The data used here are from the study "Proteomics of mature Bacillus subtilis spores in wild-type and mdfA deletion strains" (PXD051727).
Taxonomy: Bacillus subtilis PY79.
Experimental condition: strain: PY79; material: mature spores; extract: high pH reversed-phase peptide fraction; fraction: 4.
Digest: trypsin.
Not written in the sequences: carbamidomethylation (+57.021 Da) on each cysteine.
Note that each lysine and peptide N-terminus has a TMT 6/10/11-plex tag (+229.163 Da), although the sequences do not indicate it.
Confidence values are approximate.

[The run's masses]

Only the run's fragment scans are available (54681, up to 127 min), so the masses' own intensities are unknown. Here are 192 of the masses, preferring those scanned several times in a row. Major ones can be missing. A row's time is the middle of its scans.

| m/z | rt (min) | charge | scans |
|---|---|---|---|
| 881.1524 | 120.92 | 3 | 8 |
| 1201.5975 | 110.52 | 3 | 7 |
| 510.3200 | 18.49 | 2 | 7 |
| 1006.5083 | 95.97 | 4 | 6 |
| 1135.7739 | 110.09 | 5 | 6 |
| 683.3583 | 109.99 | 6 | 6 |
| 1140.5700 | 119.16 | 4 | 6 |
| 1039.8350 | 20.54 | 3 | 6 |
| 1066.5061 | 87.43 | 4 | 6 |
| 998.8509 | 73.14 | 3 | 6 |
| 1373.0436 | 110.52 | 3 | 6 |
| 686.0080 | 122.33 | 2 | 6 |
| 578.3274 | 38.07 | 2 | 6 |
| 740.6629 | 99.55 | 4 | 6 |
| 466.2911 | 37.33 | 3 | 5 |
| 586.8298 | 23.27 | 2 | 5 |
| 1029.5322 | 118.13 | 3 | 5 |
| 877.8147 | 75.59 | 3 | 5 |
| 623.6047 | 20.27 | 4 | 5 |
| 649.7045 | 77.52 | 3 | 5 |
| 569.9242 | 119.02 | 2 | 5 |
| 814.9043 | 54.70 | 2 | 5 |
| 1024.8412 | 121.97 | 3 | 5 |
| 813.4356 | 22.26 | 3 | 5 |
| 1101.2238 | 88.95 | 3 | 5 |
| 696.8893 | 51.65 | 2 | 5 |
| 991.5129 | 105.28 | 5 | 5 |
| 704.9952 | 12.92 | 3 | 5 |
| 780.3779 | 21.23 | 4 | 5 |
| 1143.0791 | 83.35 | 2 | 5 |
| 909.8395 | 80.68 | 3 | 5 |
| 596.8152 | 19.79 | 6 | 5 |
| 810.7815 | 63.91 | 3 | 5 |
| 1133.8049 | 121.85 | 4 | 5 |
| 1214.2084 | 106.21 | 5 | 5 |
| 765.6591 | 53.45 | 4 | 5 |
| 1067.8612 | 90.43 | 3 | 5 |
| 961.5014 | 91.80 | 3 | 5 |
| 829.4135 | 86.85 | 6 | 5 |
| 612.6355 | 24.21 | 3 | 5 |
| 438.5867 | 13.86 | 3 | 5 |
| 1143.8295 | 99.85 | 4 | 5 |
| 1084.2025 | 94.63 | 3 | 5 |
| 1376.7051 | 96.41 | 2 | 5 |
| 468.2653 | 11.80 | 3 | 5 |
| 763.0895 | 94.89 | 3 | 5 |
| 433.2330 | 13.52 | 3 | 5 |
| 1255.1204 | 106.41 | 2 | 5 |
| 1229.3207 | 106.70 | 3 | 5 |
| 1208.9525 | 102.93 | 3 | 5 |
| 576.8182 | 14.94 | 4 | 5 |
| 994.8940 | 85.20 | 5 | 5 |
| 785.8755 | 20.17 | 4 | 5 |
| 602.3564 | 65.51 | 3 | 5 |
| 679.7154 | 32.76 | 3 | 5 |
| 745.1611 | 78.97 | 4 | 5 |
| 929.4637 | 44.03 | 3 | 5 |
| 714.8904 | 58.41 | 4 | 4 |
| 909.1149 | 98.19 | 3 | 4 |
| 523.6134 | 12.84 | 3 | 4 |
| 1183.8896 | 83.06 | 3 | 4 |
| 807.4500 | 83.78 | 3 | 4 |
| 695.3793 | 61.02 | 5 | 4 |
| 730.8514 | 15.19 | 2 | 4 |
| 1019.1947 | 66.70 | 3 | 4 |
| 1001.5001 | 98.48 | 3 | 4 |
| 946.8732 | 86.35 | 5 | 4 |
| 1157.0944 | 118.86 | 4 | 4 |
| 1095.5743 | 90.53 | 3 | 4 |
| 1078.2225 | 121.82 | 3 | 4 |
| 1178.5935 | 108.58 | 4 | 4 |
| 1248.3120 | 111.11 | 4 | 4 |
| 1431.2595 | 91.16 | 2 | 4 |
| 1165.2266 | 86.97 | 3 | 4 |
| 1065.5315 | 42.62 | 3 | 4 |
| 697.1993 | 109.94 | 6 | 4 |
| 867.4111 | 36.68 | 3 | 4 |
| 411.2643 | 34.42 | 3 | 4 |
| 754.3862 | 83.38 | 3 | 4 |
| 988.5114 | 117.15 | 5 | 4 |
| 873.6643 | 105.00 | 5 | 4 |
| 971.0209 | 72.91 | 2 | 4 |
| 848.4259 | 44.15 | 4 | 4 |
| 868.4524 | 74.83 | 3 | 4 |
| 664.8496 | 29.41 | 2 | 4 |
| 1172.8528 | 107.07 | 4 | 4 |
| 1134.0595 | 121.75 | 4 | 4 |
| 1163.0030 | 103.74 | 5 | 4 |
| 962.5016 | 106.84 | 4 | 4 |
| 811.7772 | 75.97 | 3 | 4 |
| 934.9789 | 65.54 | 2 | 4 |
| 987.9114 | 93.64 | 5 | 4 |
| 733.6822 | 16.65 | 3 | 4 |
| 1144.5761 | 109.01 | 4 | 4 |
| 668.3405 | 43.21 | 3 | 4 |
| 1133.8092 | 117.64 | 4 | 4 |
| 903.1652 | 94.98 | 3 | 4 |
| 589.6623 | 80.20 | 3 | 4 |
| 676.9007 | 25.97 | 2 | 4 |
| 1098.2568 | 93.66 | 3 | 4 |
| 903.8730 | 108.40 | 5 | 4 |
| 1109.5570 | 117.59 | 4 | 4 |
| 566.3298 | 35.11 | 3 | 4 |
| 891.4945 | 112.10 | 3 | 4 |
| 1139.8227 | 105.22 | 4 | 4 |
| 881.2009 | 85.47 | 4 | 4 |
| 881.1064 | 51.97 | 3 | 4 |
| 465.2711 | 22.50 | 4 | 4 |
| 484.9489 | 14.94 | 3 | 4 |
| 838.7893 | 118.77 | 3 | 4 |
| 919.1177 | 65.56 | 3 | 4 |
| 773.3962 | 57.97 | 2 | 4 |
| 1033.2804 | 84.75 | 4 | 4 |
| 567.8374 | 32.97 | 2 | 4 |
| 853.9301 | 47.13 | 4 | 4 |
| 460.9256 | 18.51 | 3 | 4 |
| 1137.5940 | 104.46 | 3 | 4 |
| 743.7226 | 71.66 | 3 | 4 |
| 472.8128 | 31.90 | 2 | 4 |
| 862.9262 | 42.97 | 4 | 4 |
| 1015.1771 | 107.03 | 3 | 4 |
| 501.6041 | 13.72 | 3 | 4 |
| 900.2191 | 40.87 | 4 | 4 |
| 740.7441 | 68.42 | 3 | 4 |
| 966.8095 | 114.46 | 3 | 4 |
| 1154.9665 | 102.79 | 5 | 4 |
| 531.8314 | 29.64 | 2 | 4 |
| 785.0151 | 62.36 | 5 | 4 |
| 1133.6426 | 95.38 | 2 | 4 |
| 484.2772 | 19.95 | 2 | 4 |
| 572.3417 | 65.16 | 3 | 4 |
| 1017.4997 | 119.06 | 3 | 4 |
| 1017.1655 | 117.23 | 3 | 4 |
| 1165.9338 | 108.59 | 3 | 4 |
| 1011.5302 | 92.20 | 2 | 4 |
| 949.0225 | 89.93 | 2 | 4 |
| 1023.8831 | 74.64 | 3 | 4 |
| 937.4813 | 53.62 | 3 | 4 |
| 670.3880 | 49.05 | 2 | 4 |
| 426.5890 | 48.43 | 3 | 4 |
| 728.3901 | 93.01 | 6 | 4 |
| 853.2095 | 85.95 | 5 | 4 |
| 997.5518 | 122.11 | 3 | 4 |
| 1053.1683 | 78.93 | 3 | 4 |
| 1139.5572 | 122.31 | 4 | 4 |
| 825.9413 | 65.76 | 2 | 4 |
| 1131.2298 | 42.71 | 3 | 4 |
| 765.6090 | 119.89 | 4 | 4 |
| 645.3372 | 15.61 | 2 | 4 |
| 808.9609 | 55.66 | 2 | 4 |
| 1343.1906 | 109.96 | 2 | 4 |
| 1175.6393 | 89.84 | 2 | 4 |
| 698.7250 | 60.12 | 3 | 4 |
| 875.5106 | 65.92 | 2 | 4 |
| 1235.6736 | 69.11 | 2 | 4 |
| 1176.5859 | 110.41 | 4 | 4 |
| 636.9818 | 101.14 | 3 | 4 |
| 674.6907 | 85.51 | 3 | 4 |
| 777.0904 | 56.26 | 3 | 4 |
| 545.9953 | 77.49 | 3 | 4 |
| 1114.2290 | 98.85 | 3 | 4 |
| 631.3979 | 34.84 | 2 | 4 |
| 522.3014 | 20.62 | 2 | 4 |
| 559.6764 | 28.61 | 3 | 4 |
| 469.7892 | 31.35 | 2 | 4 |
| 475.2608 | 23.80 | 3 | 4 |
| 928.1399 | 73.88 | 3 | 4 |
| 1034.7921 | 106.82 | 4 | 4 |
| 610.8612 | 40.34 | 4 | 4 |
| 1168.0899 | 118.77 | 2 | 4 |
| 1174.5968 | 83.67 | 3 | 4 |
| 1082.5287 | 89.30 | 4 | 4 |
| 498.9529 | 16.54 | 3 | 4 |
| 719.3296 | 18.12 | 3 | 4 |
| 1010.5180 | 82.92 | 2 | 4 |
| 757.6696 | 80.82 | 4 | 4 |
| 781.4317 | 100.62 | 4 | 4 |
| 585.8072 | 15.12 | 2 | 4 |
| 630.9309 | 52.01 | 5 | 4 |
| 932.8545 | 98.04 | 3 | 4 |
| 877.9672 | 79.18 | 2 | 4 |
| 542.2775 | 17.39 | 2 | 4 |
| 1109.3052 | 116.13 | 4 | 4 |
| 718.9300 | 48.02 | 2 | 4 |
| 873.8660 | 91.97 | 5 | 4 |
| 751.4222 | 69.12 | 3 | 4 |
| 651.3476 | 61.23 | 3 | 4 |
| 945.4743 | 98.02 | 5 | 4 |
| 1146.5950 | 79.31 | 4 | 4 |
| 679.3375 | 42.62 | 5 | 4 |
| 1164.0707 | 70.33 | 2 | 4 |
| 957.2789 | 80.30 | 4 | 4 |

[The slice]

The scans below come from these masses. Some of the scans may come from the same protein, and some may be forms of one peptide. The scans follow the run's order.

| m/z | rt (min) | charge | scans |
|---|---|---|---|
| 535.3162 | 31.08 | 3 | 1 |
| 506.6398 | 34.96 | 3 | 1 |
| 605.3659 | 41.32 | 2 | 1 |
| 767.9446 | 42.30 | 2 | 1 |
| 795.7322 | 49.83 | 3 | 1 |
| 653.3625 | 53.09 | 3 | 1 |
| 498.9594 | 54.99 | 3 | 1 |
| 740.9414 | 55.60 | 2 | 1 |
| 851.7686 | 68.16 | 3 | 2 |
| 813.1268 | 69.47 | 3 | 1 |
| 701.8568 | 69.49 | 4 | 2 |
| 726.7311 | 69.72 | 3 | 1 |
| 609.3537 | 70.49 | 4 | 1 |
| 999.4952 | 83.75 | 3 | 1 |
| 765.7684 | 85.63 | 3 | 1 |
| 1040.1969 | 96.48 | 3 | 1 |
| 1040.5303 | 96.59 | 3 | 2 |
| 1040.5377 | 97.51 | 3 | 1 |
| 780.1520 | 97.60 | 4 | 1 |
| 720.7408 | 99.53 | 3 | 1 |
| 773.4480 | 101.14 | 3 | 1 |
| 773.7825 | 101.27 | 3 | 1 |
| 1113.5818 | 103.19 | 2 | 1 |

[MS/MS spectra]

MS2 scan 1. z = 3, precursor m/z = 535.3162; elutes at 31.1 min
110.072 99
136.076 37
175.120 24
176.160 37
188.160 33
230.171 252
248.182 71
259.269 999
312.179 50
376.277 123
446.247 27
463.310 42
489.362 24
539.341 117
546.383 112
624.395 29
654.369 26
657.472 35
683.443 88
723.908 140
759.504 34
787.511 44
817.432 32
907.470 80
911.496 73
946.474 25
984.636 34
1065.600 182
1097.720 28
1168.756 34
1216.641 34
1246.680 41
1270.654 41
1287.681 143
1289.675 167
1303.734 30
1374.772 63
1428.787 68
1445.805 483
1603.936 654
Peptide call: AKEYDYK
Confidence: 0.90
Source protein: UPF0298 protein YlbG (ylbG, O34658)
Marked peaks:
immonium Y 136.08
intact tag 230.17
y1+ 376.28
y2+ 539.34
y3+ 654.37
b3+ 787.51
y4+ 817.43
y5+ 946.47
b5+ 1065.60
y6+ 1303.73
prec+ 1603.94

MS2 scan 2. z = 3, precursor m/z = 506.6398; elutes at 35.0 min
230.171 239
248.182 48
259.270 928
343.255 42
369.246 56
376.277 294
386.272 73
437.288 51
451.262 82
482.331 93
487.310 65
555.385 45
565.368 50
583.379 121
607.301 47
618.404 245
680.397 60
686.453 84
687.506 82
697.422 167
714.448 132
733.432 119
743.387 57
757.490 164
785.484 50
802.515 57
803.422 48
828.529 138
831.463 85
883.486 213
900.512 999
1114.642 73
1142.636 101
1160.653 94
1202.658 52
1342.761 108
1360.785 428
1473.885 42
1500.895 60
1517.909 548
Peptide call: RLTNADLEK
Confidence: 0.99
Source protein: Beta-ketoacyl-[acyl-carrier-protein] synthase III 2 (fabHB, O07600)
Marked peaks:
intact tag 230.17
y1+ 376.28
b1+ 386.27
b2-NH3+ 482.33
y2-H2O+ 487.31
b3-NH3+ 583.38
y3+ 618.40
a4+ 686.45
b4-NH3+ 697.42
b4+ 714.45
y4+ 733.43
a5+ 757.49
b5+ 785.48
b6-NH3+ 883.49
b6+ 900.51
y8-H2O+ 1114.64
b8+ 1142.64
prec+ 1517.91

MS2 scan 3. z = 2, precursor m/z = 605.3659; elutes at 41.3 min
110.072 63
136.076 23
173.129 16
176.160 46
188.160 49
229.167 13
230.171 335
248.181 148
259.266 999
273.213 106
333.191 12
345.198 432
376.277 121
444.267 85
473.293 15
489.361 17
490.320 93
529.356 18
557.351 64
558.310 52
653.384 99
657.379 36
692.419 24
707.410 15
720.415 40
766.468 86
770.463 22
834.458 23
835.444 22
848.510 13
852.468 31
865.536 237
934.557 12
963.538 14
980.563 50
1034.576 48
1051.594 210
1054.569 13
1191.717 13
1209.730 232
Peptide call: unassigned

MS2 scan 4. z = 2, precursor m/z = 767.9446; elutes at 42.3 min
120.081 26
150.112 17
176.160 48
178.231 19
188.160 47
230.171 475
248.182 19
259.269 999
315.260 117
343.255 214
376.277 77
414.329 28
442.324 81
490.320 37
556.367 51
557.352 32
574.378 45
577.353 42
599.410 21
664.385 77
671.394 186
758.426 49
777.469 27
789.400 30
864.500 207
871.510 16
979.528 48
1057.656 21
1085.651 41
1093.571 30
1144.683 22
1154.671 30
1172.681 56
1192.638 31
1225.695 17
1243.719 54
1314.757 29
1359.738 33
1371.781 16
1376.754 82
Peptide call: LVNN(deam)SISSNK
Confidence: 0.99
Source protein: Putative teichuronic acid biosynthesis glycosyltransferase TuaG (tuaG, O32268)
Marked peaks:
intact tag 230.17
a1+ 315.26
b1+ 343.26
y1+ 376.28
a2+ 414.33
b2+ 442.32
y2+ 490.32
b3+ 556.37
y3+ 577.35
y4+ 664.39
b4+ 671.39
b5+ 758.43
y5+ 777.47
y6+ 864.50
b6+ 871.51
y7+ 979.53
y8+ 1093.57
y9+ 1192.64

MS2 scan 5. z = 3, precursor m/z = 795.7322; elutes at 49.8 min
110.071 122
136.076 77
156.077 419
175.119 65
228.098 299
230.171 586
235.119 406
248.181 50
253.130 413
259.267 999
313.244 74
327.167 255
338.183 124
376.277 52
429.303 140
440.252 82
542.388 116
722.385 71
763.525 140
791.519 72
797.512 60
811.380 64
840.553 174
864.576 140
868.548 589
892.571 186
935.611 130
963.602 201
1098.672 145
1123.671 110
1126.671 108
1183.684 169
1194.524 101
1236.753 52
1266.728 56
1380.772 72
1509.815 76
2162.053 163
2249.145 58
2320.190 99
Peptide call: KGFTAYGM(ox)NECLAEYR at M+1
Confidence: 0.98
Source protein: Putative teichuronic acid biosynthesis glycosyltransferase TuaG (tuaG, O32268)
Marked peaks:
immonium Y 136.08
y1+ 175.12
intact tag 230.17
y2+ 338.18
a3+ 763.53
b3+ 791.52
y6+ 811.38
a4+ 864.58
b4+ 892.57
a5+ 935.61
b5+ 963.60
a6+ 1098.67
b6+ 1126.67
b7+ 1183.68
y10-CH4SO+ 1194.52
b8-CH4SO+ 1266.73
b9-CH4SO+ 1380.77
b10-CH4SO+ 1509.82

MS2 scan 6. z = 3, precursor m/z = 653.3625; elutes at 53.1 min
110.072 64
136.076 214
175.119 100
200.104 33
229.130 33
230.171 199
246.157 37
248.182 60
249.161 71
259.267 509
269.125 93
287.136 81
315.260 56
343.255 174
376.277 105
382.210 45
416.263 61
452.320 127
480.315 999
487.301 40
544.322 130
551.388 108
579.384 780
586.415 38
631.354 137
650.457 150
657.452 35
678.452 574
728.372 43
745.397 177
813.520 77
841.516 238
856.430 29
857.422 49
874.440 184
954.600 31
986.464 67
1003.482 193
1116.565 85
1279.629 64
Peptide call: IHVVYLEENSGAAVAR at M+1
Confidence: 0.99
Source protein: Putative teichuronic acid biosynthesis glycosyltransferase TuaG (tuaG, O32268)
Marked peaks:
immonium H 110.07
immonium Y 136.08
y1+ 175.12
internal-GAA 200.10
y2-NH3+ 229.13
intact tag 230.17
y2+ 246.16
internal-SGAA 287.14
a1+ 315.26
b1+ 343.26
y4+ 416.26
a2+ 452.32
b2+ 480.32
y5+ 487.30
y6+ 544.32
a3+ 551.39
b3+ 579.38
y7+ 631.35
a4+ 650.46
b4+ 678.45
y8-NH3+ 728.37
y8+ 745.40
a5+ 813.52
b5+ 841.52
y9-H2O+ 856.43
y9-NH3+ 857.42
y9+ 874.44
b6+ 954.60
y10-NH3+ 986.46
y10+ 1003.48
y11+ 1116.57
y12+ 1279.63

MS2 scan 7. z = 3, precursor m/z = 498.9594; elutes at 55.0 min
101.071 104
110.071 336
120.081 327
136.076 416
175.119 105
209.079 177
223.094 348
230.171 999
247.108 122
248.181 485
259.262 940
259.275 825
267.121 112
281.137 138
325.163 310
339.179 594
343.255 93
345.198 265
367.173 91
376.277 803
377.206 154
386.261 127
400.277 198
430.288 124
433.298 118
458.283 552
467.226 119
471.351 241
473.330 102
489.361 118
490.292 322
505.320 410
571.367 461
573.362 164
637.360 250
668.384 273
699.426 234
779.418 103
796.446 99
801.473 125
Peptide call: DILQQYEK
Confidence: 0.99
Source protein: Putative teichuronic acid biosynthesis glycosyltransferase TuaG (tuaG, O32268)
Marked peaks:
immonium Q 101.07
immonium Y 136.08
intact tag 230.17
b1+ 345.20
y1+ 376.28
a2+ 430.29
b2+ 458.28
y2+ 505.32
b3+ 571.37
y3+ 668.38
b4+ 699.43
y4-NH3+ 779.42
y4+ 796.45

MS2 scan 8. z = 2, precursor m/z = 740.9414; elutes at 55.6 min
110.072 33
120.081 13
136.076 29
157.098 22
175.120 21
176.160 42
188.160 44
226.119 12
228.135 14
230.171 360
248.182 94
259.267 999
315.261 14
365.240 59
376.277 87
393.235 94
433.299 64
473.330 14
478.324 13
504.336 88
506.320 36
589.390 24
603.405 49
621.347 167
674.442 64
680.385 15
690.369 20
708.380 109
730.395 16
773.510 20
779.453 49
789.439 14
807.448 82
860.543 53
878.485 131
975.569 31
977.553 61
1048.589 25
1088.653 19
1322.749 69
Peptide call: YEVSANIVK
Confidence: 0.60
Also possible: something unlisted [0.40]
Source protein: N-acetylmuramoyl-L-alanine amidase (B4122_1842, A0A162UAV8), if the peptide is right
Marked peaks:
immonium Y 136.08
intact tag 230.17
a1+ 365.24
y1+ 376.28
b1+ 393.24
b3+ 621.35
a4+ 680.39
b4-H2O+ 690.37
b4+ 708.38
y5+ 773.51
y6+ 860.54
y8+ 1088.65

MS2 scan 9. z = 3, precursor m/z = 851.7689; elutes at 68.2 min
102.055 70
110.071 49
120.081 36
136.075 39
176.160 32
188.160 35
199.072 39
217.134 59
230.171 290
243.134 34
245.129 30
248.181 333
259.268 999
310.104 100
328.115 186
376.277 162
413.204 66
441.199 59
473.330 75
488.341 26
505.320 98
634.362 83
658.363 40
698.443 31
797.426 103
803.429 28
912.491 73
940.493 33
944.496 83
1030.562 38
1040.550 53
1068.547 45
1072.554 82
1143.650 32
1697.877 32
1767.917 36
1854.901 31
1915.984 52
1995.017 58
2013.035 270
Peptide call: unknown

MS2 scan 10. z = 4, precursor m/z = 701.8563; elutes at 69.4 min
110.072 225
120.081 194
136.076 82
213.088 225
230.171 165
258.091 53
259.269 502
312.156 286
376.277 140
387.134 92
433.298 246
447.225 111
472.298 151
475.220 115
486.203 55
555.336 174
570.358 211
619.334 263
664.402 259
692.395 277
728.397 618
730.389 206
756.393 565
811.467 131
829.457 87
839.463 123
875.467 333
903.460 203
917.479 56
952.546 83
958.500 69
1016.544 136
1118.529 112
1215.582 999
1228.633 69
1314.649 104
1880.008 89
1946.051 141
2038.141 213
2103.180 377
Peptide call: IEM(ox)HFLPDVYVPCEVCHGK
Confidence: 0.99
Source protein: UvrABC system protein A (uvrA, O34863)
Marked peaks:
immonium H 110.07
immonium F 120.08
immonium Y 136.08
internal-PD 213.09
intact tag 230.17
internal-PC 258.09
internal-PDV 312.16
y1+ 376.28
internal-PCE 387.13
y2+ 433.30
b2+ 472.30
internal-PDVY 475.22
internal-VPCE 486.20
b3-CH4SO+ 555.34
y3+ 570.36
b3+ 619.33
b4-CH4SO+ 692.40
a4+ 728.40
y4+ 730.39
b4+ 756.39
y5+ 829.46
b5-CH4SO+ 839.46
a5+ 875.47
b5+ 903.46
b6-CH4SO+ 952.55
y6+ 958.50
b6+ 1016.54
y7+ 1118.53
y8+ 1215.58
b8+ 1228.63
y9+ 1314.65

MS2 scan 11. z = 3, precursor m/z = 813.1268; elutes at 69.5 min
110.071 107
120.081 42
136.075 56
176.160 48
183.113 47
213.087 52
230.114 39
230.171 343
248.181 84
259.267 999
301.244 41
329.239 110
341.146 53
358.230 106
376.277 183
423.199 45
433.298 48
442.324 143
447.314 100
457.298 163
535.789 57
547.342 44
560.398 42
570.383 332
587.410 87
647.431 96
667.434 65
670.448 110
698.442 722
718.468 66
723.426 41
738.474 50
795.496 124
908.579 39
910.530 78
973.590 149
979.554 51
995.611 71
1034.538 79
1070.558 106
Peptide call: QVPIAGLSPDQEPSAASLAK
Confidence: 0.98
Source protein: High-affinity zinc uptake system protein ZnuA (znuA, O34966)
Marked peaks:
internal-SAA 230.11
intact tag 230.17
internal-PDQ 341.15
b1+ 358.23
y1+ 376.28
y2+ 447.31
b2+ 457.30
y3+ 560.40
y4+ 647.43
b4+ 667.43
y5+ 718.47
b5+ 738.47
b6+ 795.50
b7+ 908.58
y8+ 973.59
b8+ 995.61

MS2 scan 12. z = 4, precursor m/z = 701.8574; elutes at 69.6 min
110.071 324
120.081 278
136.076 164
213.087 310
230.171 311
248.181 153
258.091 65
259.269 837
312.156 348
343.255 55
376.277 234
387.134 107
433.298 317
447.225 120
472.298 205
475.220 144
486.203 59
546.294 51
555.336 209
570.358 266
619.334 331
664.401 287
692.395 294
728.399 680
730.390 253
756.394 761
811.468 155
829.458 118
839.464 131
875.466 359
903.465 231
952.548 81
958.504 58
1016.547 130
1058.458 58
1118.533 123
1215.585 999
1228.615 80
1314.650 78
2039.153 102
Same precursor as scan 10 and at about the same time. The peaks in common include scan 10's y2+, y3+, y4+, y5+, y6+, y7+, y8+ and y9+.
Peptide call: IEM(ox)HFLPDVYVPCEVCHGK
Confidence: 0.99
Source protein: UvrABC system protein A (uvrA, O34863)
Marked peaks:
immonium H 110.07
immonium F 120.08
immonium Y 136.08
internal-PD 213.09
intact tag 230.17
internal-PC 258.09
internal-PDV 312.16
b1+ 343.26
y1+ 376.28
internal-PCE 387.13
y2+ 433.30
b2+ 472.30
internal-PDVY 475.22
internal-VPCE 486.20
b3-CH4SO+ 555.34
y3+ 570.36
b3+ 619.33
b4-CH4SO+ 692.40
a4+ 728.40
y4+ 730.39
b4+ 756.39
y5+ 829.46
b5-CH4SO+ 839.46
a5+ 875.47
b5+ 903.47
b6-CH4SO+ 952.55
y6+ 958.50
b6+ 1016.55
y7+ 1118.53
y8+ 1215.59
y9+ 1314.65

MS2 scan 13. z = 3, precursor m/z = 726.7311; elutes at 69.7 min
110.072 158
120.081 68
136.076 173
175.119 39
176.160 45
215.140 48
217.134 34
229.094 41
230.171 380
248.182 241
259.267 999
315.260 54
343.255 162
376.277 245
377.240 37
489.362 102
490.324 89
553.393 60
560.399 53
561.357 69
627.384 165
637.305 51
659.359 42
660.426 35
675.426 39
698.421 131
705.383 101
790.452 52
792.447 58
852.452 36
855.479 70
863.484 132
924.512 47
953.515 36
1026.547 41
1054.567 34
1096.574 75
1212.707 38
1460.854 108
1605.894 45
Peptide call: FIHAPESLTYDDALK
Confidence: 0.99
Source protein: Putative teichuronic acid biosynthesis glycosyltransferase TuaG (tuaG, O32268)
Marked peaks:
immonium H 110.07
immonium F 120.08
immonium Y 136.08
intact tag 230.17
y1+ 376.28
b1+ 377.24
y2+ 489.36
b2+ 490.32
y3+ 560.40
b3+ 627.38
y4+ 675.43
b4+ 698.42
y5+ 790.45
b6+ 924.51
y6+ 953.52
y7+ 1054.57

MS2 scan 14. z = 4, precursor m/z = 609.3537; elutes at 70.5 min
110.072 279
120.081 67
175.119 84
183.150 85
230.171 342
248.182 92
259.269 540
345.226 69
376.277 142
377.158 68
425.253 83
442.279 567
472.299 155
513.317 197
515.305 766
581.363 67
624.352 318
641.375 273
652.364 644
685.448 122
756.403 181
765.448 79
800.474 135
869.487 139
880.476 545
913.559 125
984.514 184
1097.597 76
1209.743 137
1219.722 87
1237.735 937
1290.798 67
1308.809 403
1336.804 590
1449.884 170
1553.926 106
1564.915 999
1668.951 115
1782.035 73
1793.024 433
Peptide call: GLDHLDKVIDIDQAPIGR at M+1
Confidence: 0.99
Source protein: UvrABC system protein A (uvrA, O34863)
Marked peaks:
immonium H 110.07
y1+ 175.12
intact tag 230.17
y3+ 345.23
y4-NH3+ 425.25
y4+ 442.28
y5+ 513.32
b3+ 515.31
y6-NH3+ 624.35
y6+ 641.38
b4+ 652.36
internal-LDKV 685.45
y7+ 756.40
b5+ 765.45
y8+ 869.49
b6+ 880.48
y9+ 984.51
y10+ 1097.60
a7+ 1209.74
b7-H2O+ 1219.72
b7+ 1237.74
a8+ 1308.81
b8+ 1336.80
b9+ 1449.88
y12+ 1553.93
b10+ 1564.92
y13+ 1668.95
y14+ 1782.04
b12+ 1793.02

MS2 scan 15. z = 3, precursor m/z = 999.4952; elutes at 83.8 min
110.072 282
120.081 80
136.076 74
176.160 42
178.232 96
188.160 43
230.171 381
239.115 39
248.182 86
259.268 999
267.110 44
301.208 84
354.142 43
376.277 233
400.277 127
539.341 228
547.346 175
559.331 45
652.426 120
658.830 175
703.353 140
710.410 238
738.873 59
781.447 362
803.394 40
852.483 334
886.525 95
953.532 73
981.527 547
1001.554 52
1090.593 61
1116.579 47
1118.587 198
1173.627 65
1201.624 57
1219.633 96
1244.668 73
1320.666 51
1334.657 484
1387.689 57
Peptide call: AVFYAAEHTDAAEAGFDDSFIYK
Confidence: 0.99
Source protein: Guanine deaminase (guaD, O34598)
Marked peaks:
immonium H 110.07
immonium F 120.08
immonium Y 136.08
intact tag 230.17
internal-HT 239.12
internal-EH 267.11
b1+ 301.21
internal-HTD 354.14
y1+ 376.28
b2+ 400.28
y2+ 539.34
b3+ 547.35
y3+ 652.43
b10-H2O++ 658.83
b11++ 703.35
b4+ 710.41
b12++ 738.87
b5+ 781.45
b13++ 803.39
b6+ 852.48
y5+ 886.53
a7+ 953.53
b7+ 981.53
y6+ 1001.55
a8+ 1090.59
y7+ 1116.58
b8+ 1118.59
b9-H2O+ 1201.62
b9+ 1219.63
y9+ 1320.67
b10+ 1334.66
b11-H2O+ 1387.69

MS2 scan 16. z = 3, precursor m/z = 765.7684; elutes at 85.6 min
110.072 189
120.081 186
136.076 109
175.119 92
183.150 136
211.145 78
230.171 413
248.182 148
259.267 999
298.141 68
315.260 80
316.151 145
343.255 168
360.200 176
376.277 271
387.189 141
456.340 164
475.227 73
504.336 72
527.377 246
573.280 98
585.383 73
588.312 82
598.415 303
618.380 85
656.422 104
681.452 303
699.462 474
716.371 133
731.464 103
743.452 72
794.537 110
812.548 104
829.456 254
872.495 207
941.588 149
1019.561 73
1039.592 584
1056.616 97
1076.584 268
Peptide call: IIAATIEN(deam)AQPILQIDNAR at M+1
Confidence: 0.85
Also possible: something unlisted [0.15]
Source protein: Keratin, type I cytoskeletal 16 (KRT16, P08779, Homo sapiens) (or a close relative), a common contaminant
Marked peaks:
y1+ 175.12
internal-PI-CO 183.15
internal-PI 211.15
intact tag 230.17
a1+ 315.26
b1+ 343.26
y3+ 360.20
b2+ 456.34
y4+ 475.23
b3+ 527.38
y5+ 588.31
b4+ 598.42
b5-H2O+ 681.45
b5+ 699.46
y6+ 716.37
b6-H2O+ 794.54
b6+ 812.55
y7+ 829.46
b7+ 941.59
y9+ 1039.59
b8+ 1056.62

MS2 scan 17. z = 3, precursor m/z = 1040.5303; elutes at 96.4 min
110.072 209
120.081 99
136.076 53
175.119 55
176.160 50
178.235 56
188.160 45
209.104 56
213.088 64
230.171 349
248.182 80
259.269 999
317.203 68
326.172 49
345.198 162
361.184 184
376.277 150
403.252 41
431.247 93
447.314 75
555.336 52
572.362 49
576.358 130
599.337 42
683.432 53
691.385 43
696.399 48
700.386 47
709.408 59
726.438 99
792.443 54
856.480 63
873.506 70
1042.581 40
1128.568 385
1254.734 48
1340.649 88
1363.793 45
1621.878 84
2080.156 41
Peptide call: SNPATYTGVFDDIRDVFAQTN(deam)EAK at M+1
Confidence: 0.90
Source protein: UvrABC system protein A (uvrA, O34863)
Marked peaks:
immonium F 120.08
immonium Y 136.08
intact tag 230.17
b1+ 317.20
y1+ 376.28
a2+ 403.25
b2+ 431.25
y2+ 447.31
y3+ 576.36
b4+ 599.34
y4+ 691.39
b5+ 700.39
y18++ 1128.57
y12+ 1621.88

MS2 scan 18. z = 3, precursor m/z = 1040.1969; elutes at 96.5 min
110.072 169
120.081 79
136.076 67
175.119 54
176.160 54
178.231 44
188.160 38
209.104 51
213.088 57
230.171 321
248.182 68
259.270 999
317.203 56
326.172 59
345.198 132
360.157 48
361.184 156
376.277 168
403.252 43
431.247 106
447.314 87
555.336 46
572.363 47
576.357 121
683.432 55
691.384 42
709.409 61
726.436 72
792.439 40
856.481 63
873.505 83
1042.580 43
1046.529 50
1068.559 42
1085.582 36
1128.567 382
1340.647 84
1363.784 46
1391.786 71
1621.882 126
Peptide call: SNPATYTGVFDDIRDVFAQTN(deam)EAK
Confidence: 0.90
Source protein: UvrABC system protein A (uvrA, O34863)
Marked peaks:
immonium F 120.08
immonium Y 136.08
intact tag 230.17
b1+ 317.20
y1+ 376.28
a2+ 403.25
b2+ 431.25
y2+ 447.31
y3+ 576.36
y4+ 691.38
y5+ 792.44
y18++ 1128.57
y12+ 1621.88

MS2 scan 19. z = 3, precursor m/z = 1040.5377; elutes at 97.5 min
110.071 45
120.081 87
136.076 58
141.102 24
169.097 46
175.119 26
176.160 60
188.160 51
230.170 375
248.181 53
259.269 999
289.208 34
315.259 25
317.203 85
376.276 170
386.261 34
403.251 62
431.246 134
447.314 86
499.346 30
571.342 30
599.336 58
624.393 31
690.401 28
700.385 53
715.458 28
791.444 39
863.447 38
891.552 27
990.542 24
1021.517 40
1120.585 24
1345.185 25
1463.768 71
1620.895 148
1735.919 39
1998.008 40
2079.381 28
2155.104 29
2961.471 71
Peptide call: SNPATYTGVFDDIRDVFAQTNEAK at M+2
Confidence: 0.99
Source protein: UvrABC system protein A (uvrA, O34863)
Marked peaks:
immonium F 120.08
immonium Y 136.08
intact tag 230.17
a1+ 289.21
b1+ 317.20
y1+ 376.28
a2+ 403.25
b2+ 431.25
y2+ 447.31
a4+ 571.34
b4+ 599.34
y4+ 690.40
b5+ 700.39
y5+ 791.44
b6+ 863.45
y7+ 990.54
b8+ 1021.52
b9+ 1120.59
y12+ 1620.90
y13+ 1735.92
y15+ 1998.01

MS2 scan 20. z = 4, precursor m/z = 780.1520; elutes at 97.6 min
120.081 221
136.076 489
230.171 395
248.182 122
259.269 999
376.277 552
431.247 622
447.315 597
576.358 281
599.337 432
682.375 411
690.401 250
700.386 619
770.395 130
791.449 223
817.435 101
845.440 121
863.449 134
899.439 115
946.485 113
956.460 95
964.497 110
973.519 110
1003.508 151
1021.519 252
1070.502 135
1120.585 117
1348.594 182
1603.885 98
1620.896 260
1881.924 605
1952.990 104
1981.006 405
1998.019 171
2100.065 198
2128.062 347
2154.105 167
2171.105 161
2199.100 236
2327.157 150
Compared with scan 18, the neutral mass is about 0.99 Da lighter. Shared peaks include that scan's b2+, y1+, y2+ and y3+. Moved by the same mass: that scan's y4+ to 690.40, y5+ to 791.45, y12+ to 1620.90.
Peptide call: SNPATYTGVFDDIRDVFAQTNEAK
Confidence: 0.99
Source protein: UvrABC system protein A (uvrA, O34863)
Marked peaks:
immonium F 120.08
immonium Y 136.08
intact tag 230.17
y1+ 376.28
b2+ 431.25
y2+ 447.32
y3+ 576.36
b4+ 599.34
b5-H2O+ 682.38
y4+ 690.40
b5+ 700.39
y5+ 791.45
b6-H2O+ 845.44
b6+ 863.45
b7-H2O+ 946.49
b7+ 964.50
y7-NH3+ 973.52
b8-H2O+ 1003.51
b8+ 1021.52
b9+ 1120.59
y12+ 1620.90
b15+ 1881.92
a16+ 1952.99
b16+ 1981.01
y15+ 1998.02
a17+ 2100.07
b17+ 2128.06
y17+ 2154.11
a18+ 2171.11
b18+ 2199.10
b19+ 2327.16

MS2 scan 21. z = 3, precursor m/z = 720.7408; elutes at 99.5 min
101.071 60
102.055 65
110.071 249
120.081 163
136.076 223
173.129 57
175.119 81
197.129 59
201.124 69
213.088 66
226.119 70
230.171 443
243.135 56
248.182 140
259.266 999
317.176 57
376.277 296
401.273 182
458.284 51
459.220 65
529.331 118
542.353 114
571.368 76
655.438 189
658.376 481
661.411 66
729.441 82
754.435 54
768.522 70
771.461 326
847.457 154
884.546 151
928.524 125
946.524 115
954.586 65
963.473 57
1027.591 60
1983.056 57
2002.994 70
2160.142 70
Peptide call: AQLLIEGM(ox)IVSLETIER
Confidence: 0.90
Source protein: Ribosomal processing cysteine protease Prp (prp, P26942)
Marked peaks:
immonium Q 101.07
immonium E 102.06
y1+ 175.12
intact tag 230.17
a2+ 401.27
b3+ 542.35
b4+ 655.44
b5+ 768.52
y7+ 847.46
y8+ 946.52
b7+ 954.59

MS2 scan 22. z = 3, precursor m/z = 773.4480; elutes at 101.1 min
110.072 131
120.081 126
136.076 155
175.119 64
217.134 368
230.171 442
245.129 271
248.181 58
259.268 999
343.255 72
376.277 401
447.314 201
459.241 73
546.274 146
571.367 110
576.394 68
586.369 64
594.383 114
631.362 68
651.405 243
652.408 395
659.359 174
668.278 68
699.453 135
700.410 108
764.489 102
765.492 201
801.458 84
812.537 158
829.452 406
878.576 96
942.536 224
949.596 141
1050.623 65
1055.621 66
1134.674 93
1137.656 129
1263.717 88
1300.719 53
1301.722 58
Peptide call: LLDEEIIEGQHLIQLGIR
Confidence: 0.99
Source protein: Formimidoylglutamase (hutG, P42068)
Marked peaks:
immonium H 110.07
y1+ 175.12
intact tag 230.17
b1+ 343.26
b3+ 571.37
y5+ 586.37
y6+ 699.45
b4+ 700.41
y14-NH3++ 801.46
y7+ 812.54
b5+ 829.45
b6+ 942.54
y8+ 949.60
b7+ 1055.62
y10+ 1134.67
y11+ 1263.72

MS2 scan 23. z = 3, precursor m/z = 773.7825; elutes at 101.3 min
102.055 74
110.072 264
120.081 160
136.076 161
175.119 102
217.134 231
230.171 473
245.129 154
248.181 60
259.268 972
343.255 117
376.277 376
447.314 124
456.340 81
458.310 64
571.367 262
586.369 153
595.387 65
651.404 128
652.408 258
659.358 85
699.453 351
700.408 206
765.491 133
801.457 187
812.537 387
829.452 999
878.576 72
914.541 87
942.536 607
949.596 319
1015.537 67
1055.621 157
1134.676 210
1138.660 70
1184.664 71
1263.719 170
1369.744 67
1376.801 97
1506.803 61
Peptide call: LLDEEIIEGQHLIQLGIR at M+1
Confidence: 0.99
Source protein: Formimidoylglutamase (hutG, P42068)
Marked peaks:
immonium E 102.06
immonium H 110.07
y1+ 175.12
intact tag 230.17
b1+ 343.26
b2+ 456.34
y4+ 458.31
b3+ 571.37
y5+ 586.37
y6+ 699.45
b4+ 700.41
y14-NH3++ 801.46
y7+ 812.54
b5+ 829.45
a6+ 914.54
b6+ 942.54
y8+ 949.60
b7+ 1055.62
y10+ 1134.68
b8+ 1184.66
y11+ 1263.72
b10+ 1369.74
y12+ 1376.80
b11+ 1506.80

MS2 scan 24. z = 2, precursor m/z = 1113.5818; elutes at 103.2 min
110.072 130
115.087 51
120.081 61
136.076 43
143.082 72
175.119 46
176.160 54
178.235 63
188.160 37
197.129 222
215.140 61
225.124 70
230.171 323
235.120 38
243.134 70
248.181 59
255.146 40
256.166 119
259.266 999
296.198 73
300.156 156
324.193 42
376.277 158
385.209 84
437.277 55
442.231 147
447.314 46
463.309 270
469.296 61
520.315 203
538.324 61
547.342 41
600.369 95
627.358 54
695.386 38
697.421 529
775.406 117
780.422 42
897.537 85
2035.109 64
Peptide call: no peptide assigned

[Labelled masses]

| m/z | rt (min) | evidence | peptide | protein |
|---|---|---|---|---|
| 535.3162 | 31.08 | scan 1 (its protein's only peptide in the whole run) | AKEYDYK | ylbG (rests on one peptide) |
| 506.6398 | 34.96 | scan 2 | RLTNADLEK | fabHB |
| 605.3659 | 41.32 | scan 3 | no label | - |
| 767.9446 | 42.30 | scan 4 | LVNN(deam)SISSNK | tuaG |
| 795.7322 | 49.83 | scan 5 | KGFTAYGM(ox)NECLAEYR at M+1 | tuaG |
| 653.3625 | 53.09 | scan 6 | IHVVYLEENSGAAVAR at M+1 | tuaG |
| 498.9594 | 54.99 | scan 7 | DILQQYEK | tuaG |
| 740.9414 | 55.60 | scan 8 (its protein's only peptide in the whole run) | YEVSANIVK (uncertain) | N-acetylmuramoyl-L-alanine amidase (A0A162UAV8), if the peptide is right (rests on one peptide) |
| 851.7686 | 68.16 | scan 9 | no label | - |
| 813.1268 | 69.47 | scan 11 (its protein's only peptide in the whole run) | QVPIAGLSPDQEPSAASLAK | znuA (rests on one peptide) |
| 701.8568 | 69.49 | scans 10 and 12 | IEM(ox)HFLPDVYVPCEVCHGK | uvrA |
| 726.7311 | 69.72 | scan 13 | FIHAPESLTYDDALK | tuaG |
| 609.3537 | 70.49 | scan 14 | GLDHLDKVIDIDQAPIGR at M+1 | uvrA |
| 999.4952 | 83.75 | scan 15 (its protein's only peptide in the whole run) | AVFYAAEHTDAAEAGFDDSFIYK | guaD (rests on one peptide) |
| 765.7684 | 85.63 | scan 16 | IIAATIEN(deam)AQPILQIDNAR at M+1 | KRT16 of Homo sapiens (or a close relative), a contaminant |
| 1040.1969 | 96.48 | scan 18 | SNPATYTGVFDDIRDVFAQTN(deam)EAK | uvrA |
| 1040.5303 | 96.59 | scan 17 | SNPATYTGVFDDIRDVFAQTN(deam)EAK at M+1 | uvrA |
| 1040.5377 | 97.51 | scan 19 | SNPATYTGVFDDIRDVFAQTNEAK at M+2 | uvrA |
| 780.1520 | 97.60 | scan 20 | SNPATYTGVFDDIRDVFAQTNEAK | uvrA |
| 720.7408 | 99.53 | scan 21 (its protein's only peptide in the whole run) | AQLLIEGM(ox)IVSLETIER | prp (rests on one peptide) |
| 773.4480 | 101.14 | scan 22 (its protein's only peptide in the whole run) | LLDEEIIEGQHLIQLGIR | hutG (rests on one peptide) |
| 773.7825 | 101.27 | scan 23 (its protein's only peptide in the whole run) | LLDEEIIEGQHLIQLGIR at M+1 | hutG (rests on one peptide) |
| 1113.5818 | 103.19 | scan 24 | no label | - |

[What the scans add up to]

- Scans 4, 5, 6, 7 and 13: 5 peptides of Putative teichuronic acid biosynthesis glycosyltransferase TuaG (tuaG, O32268). These scans cover residues 51-58, 63-78, 136-150 and 189-214 of its 252 residues.
- Scans 10, 12, 14, 17, 18, 19 and 20: 3 peptides of UvrABC system protein A (uvrA, O34863). These scans cover residues 676-693, 697-720 and 749-767 of its 957 residues.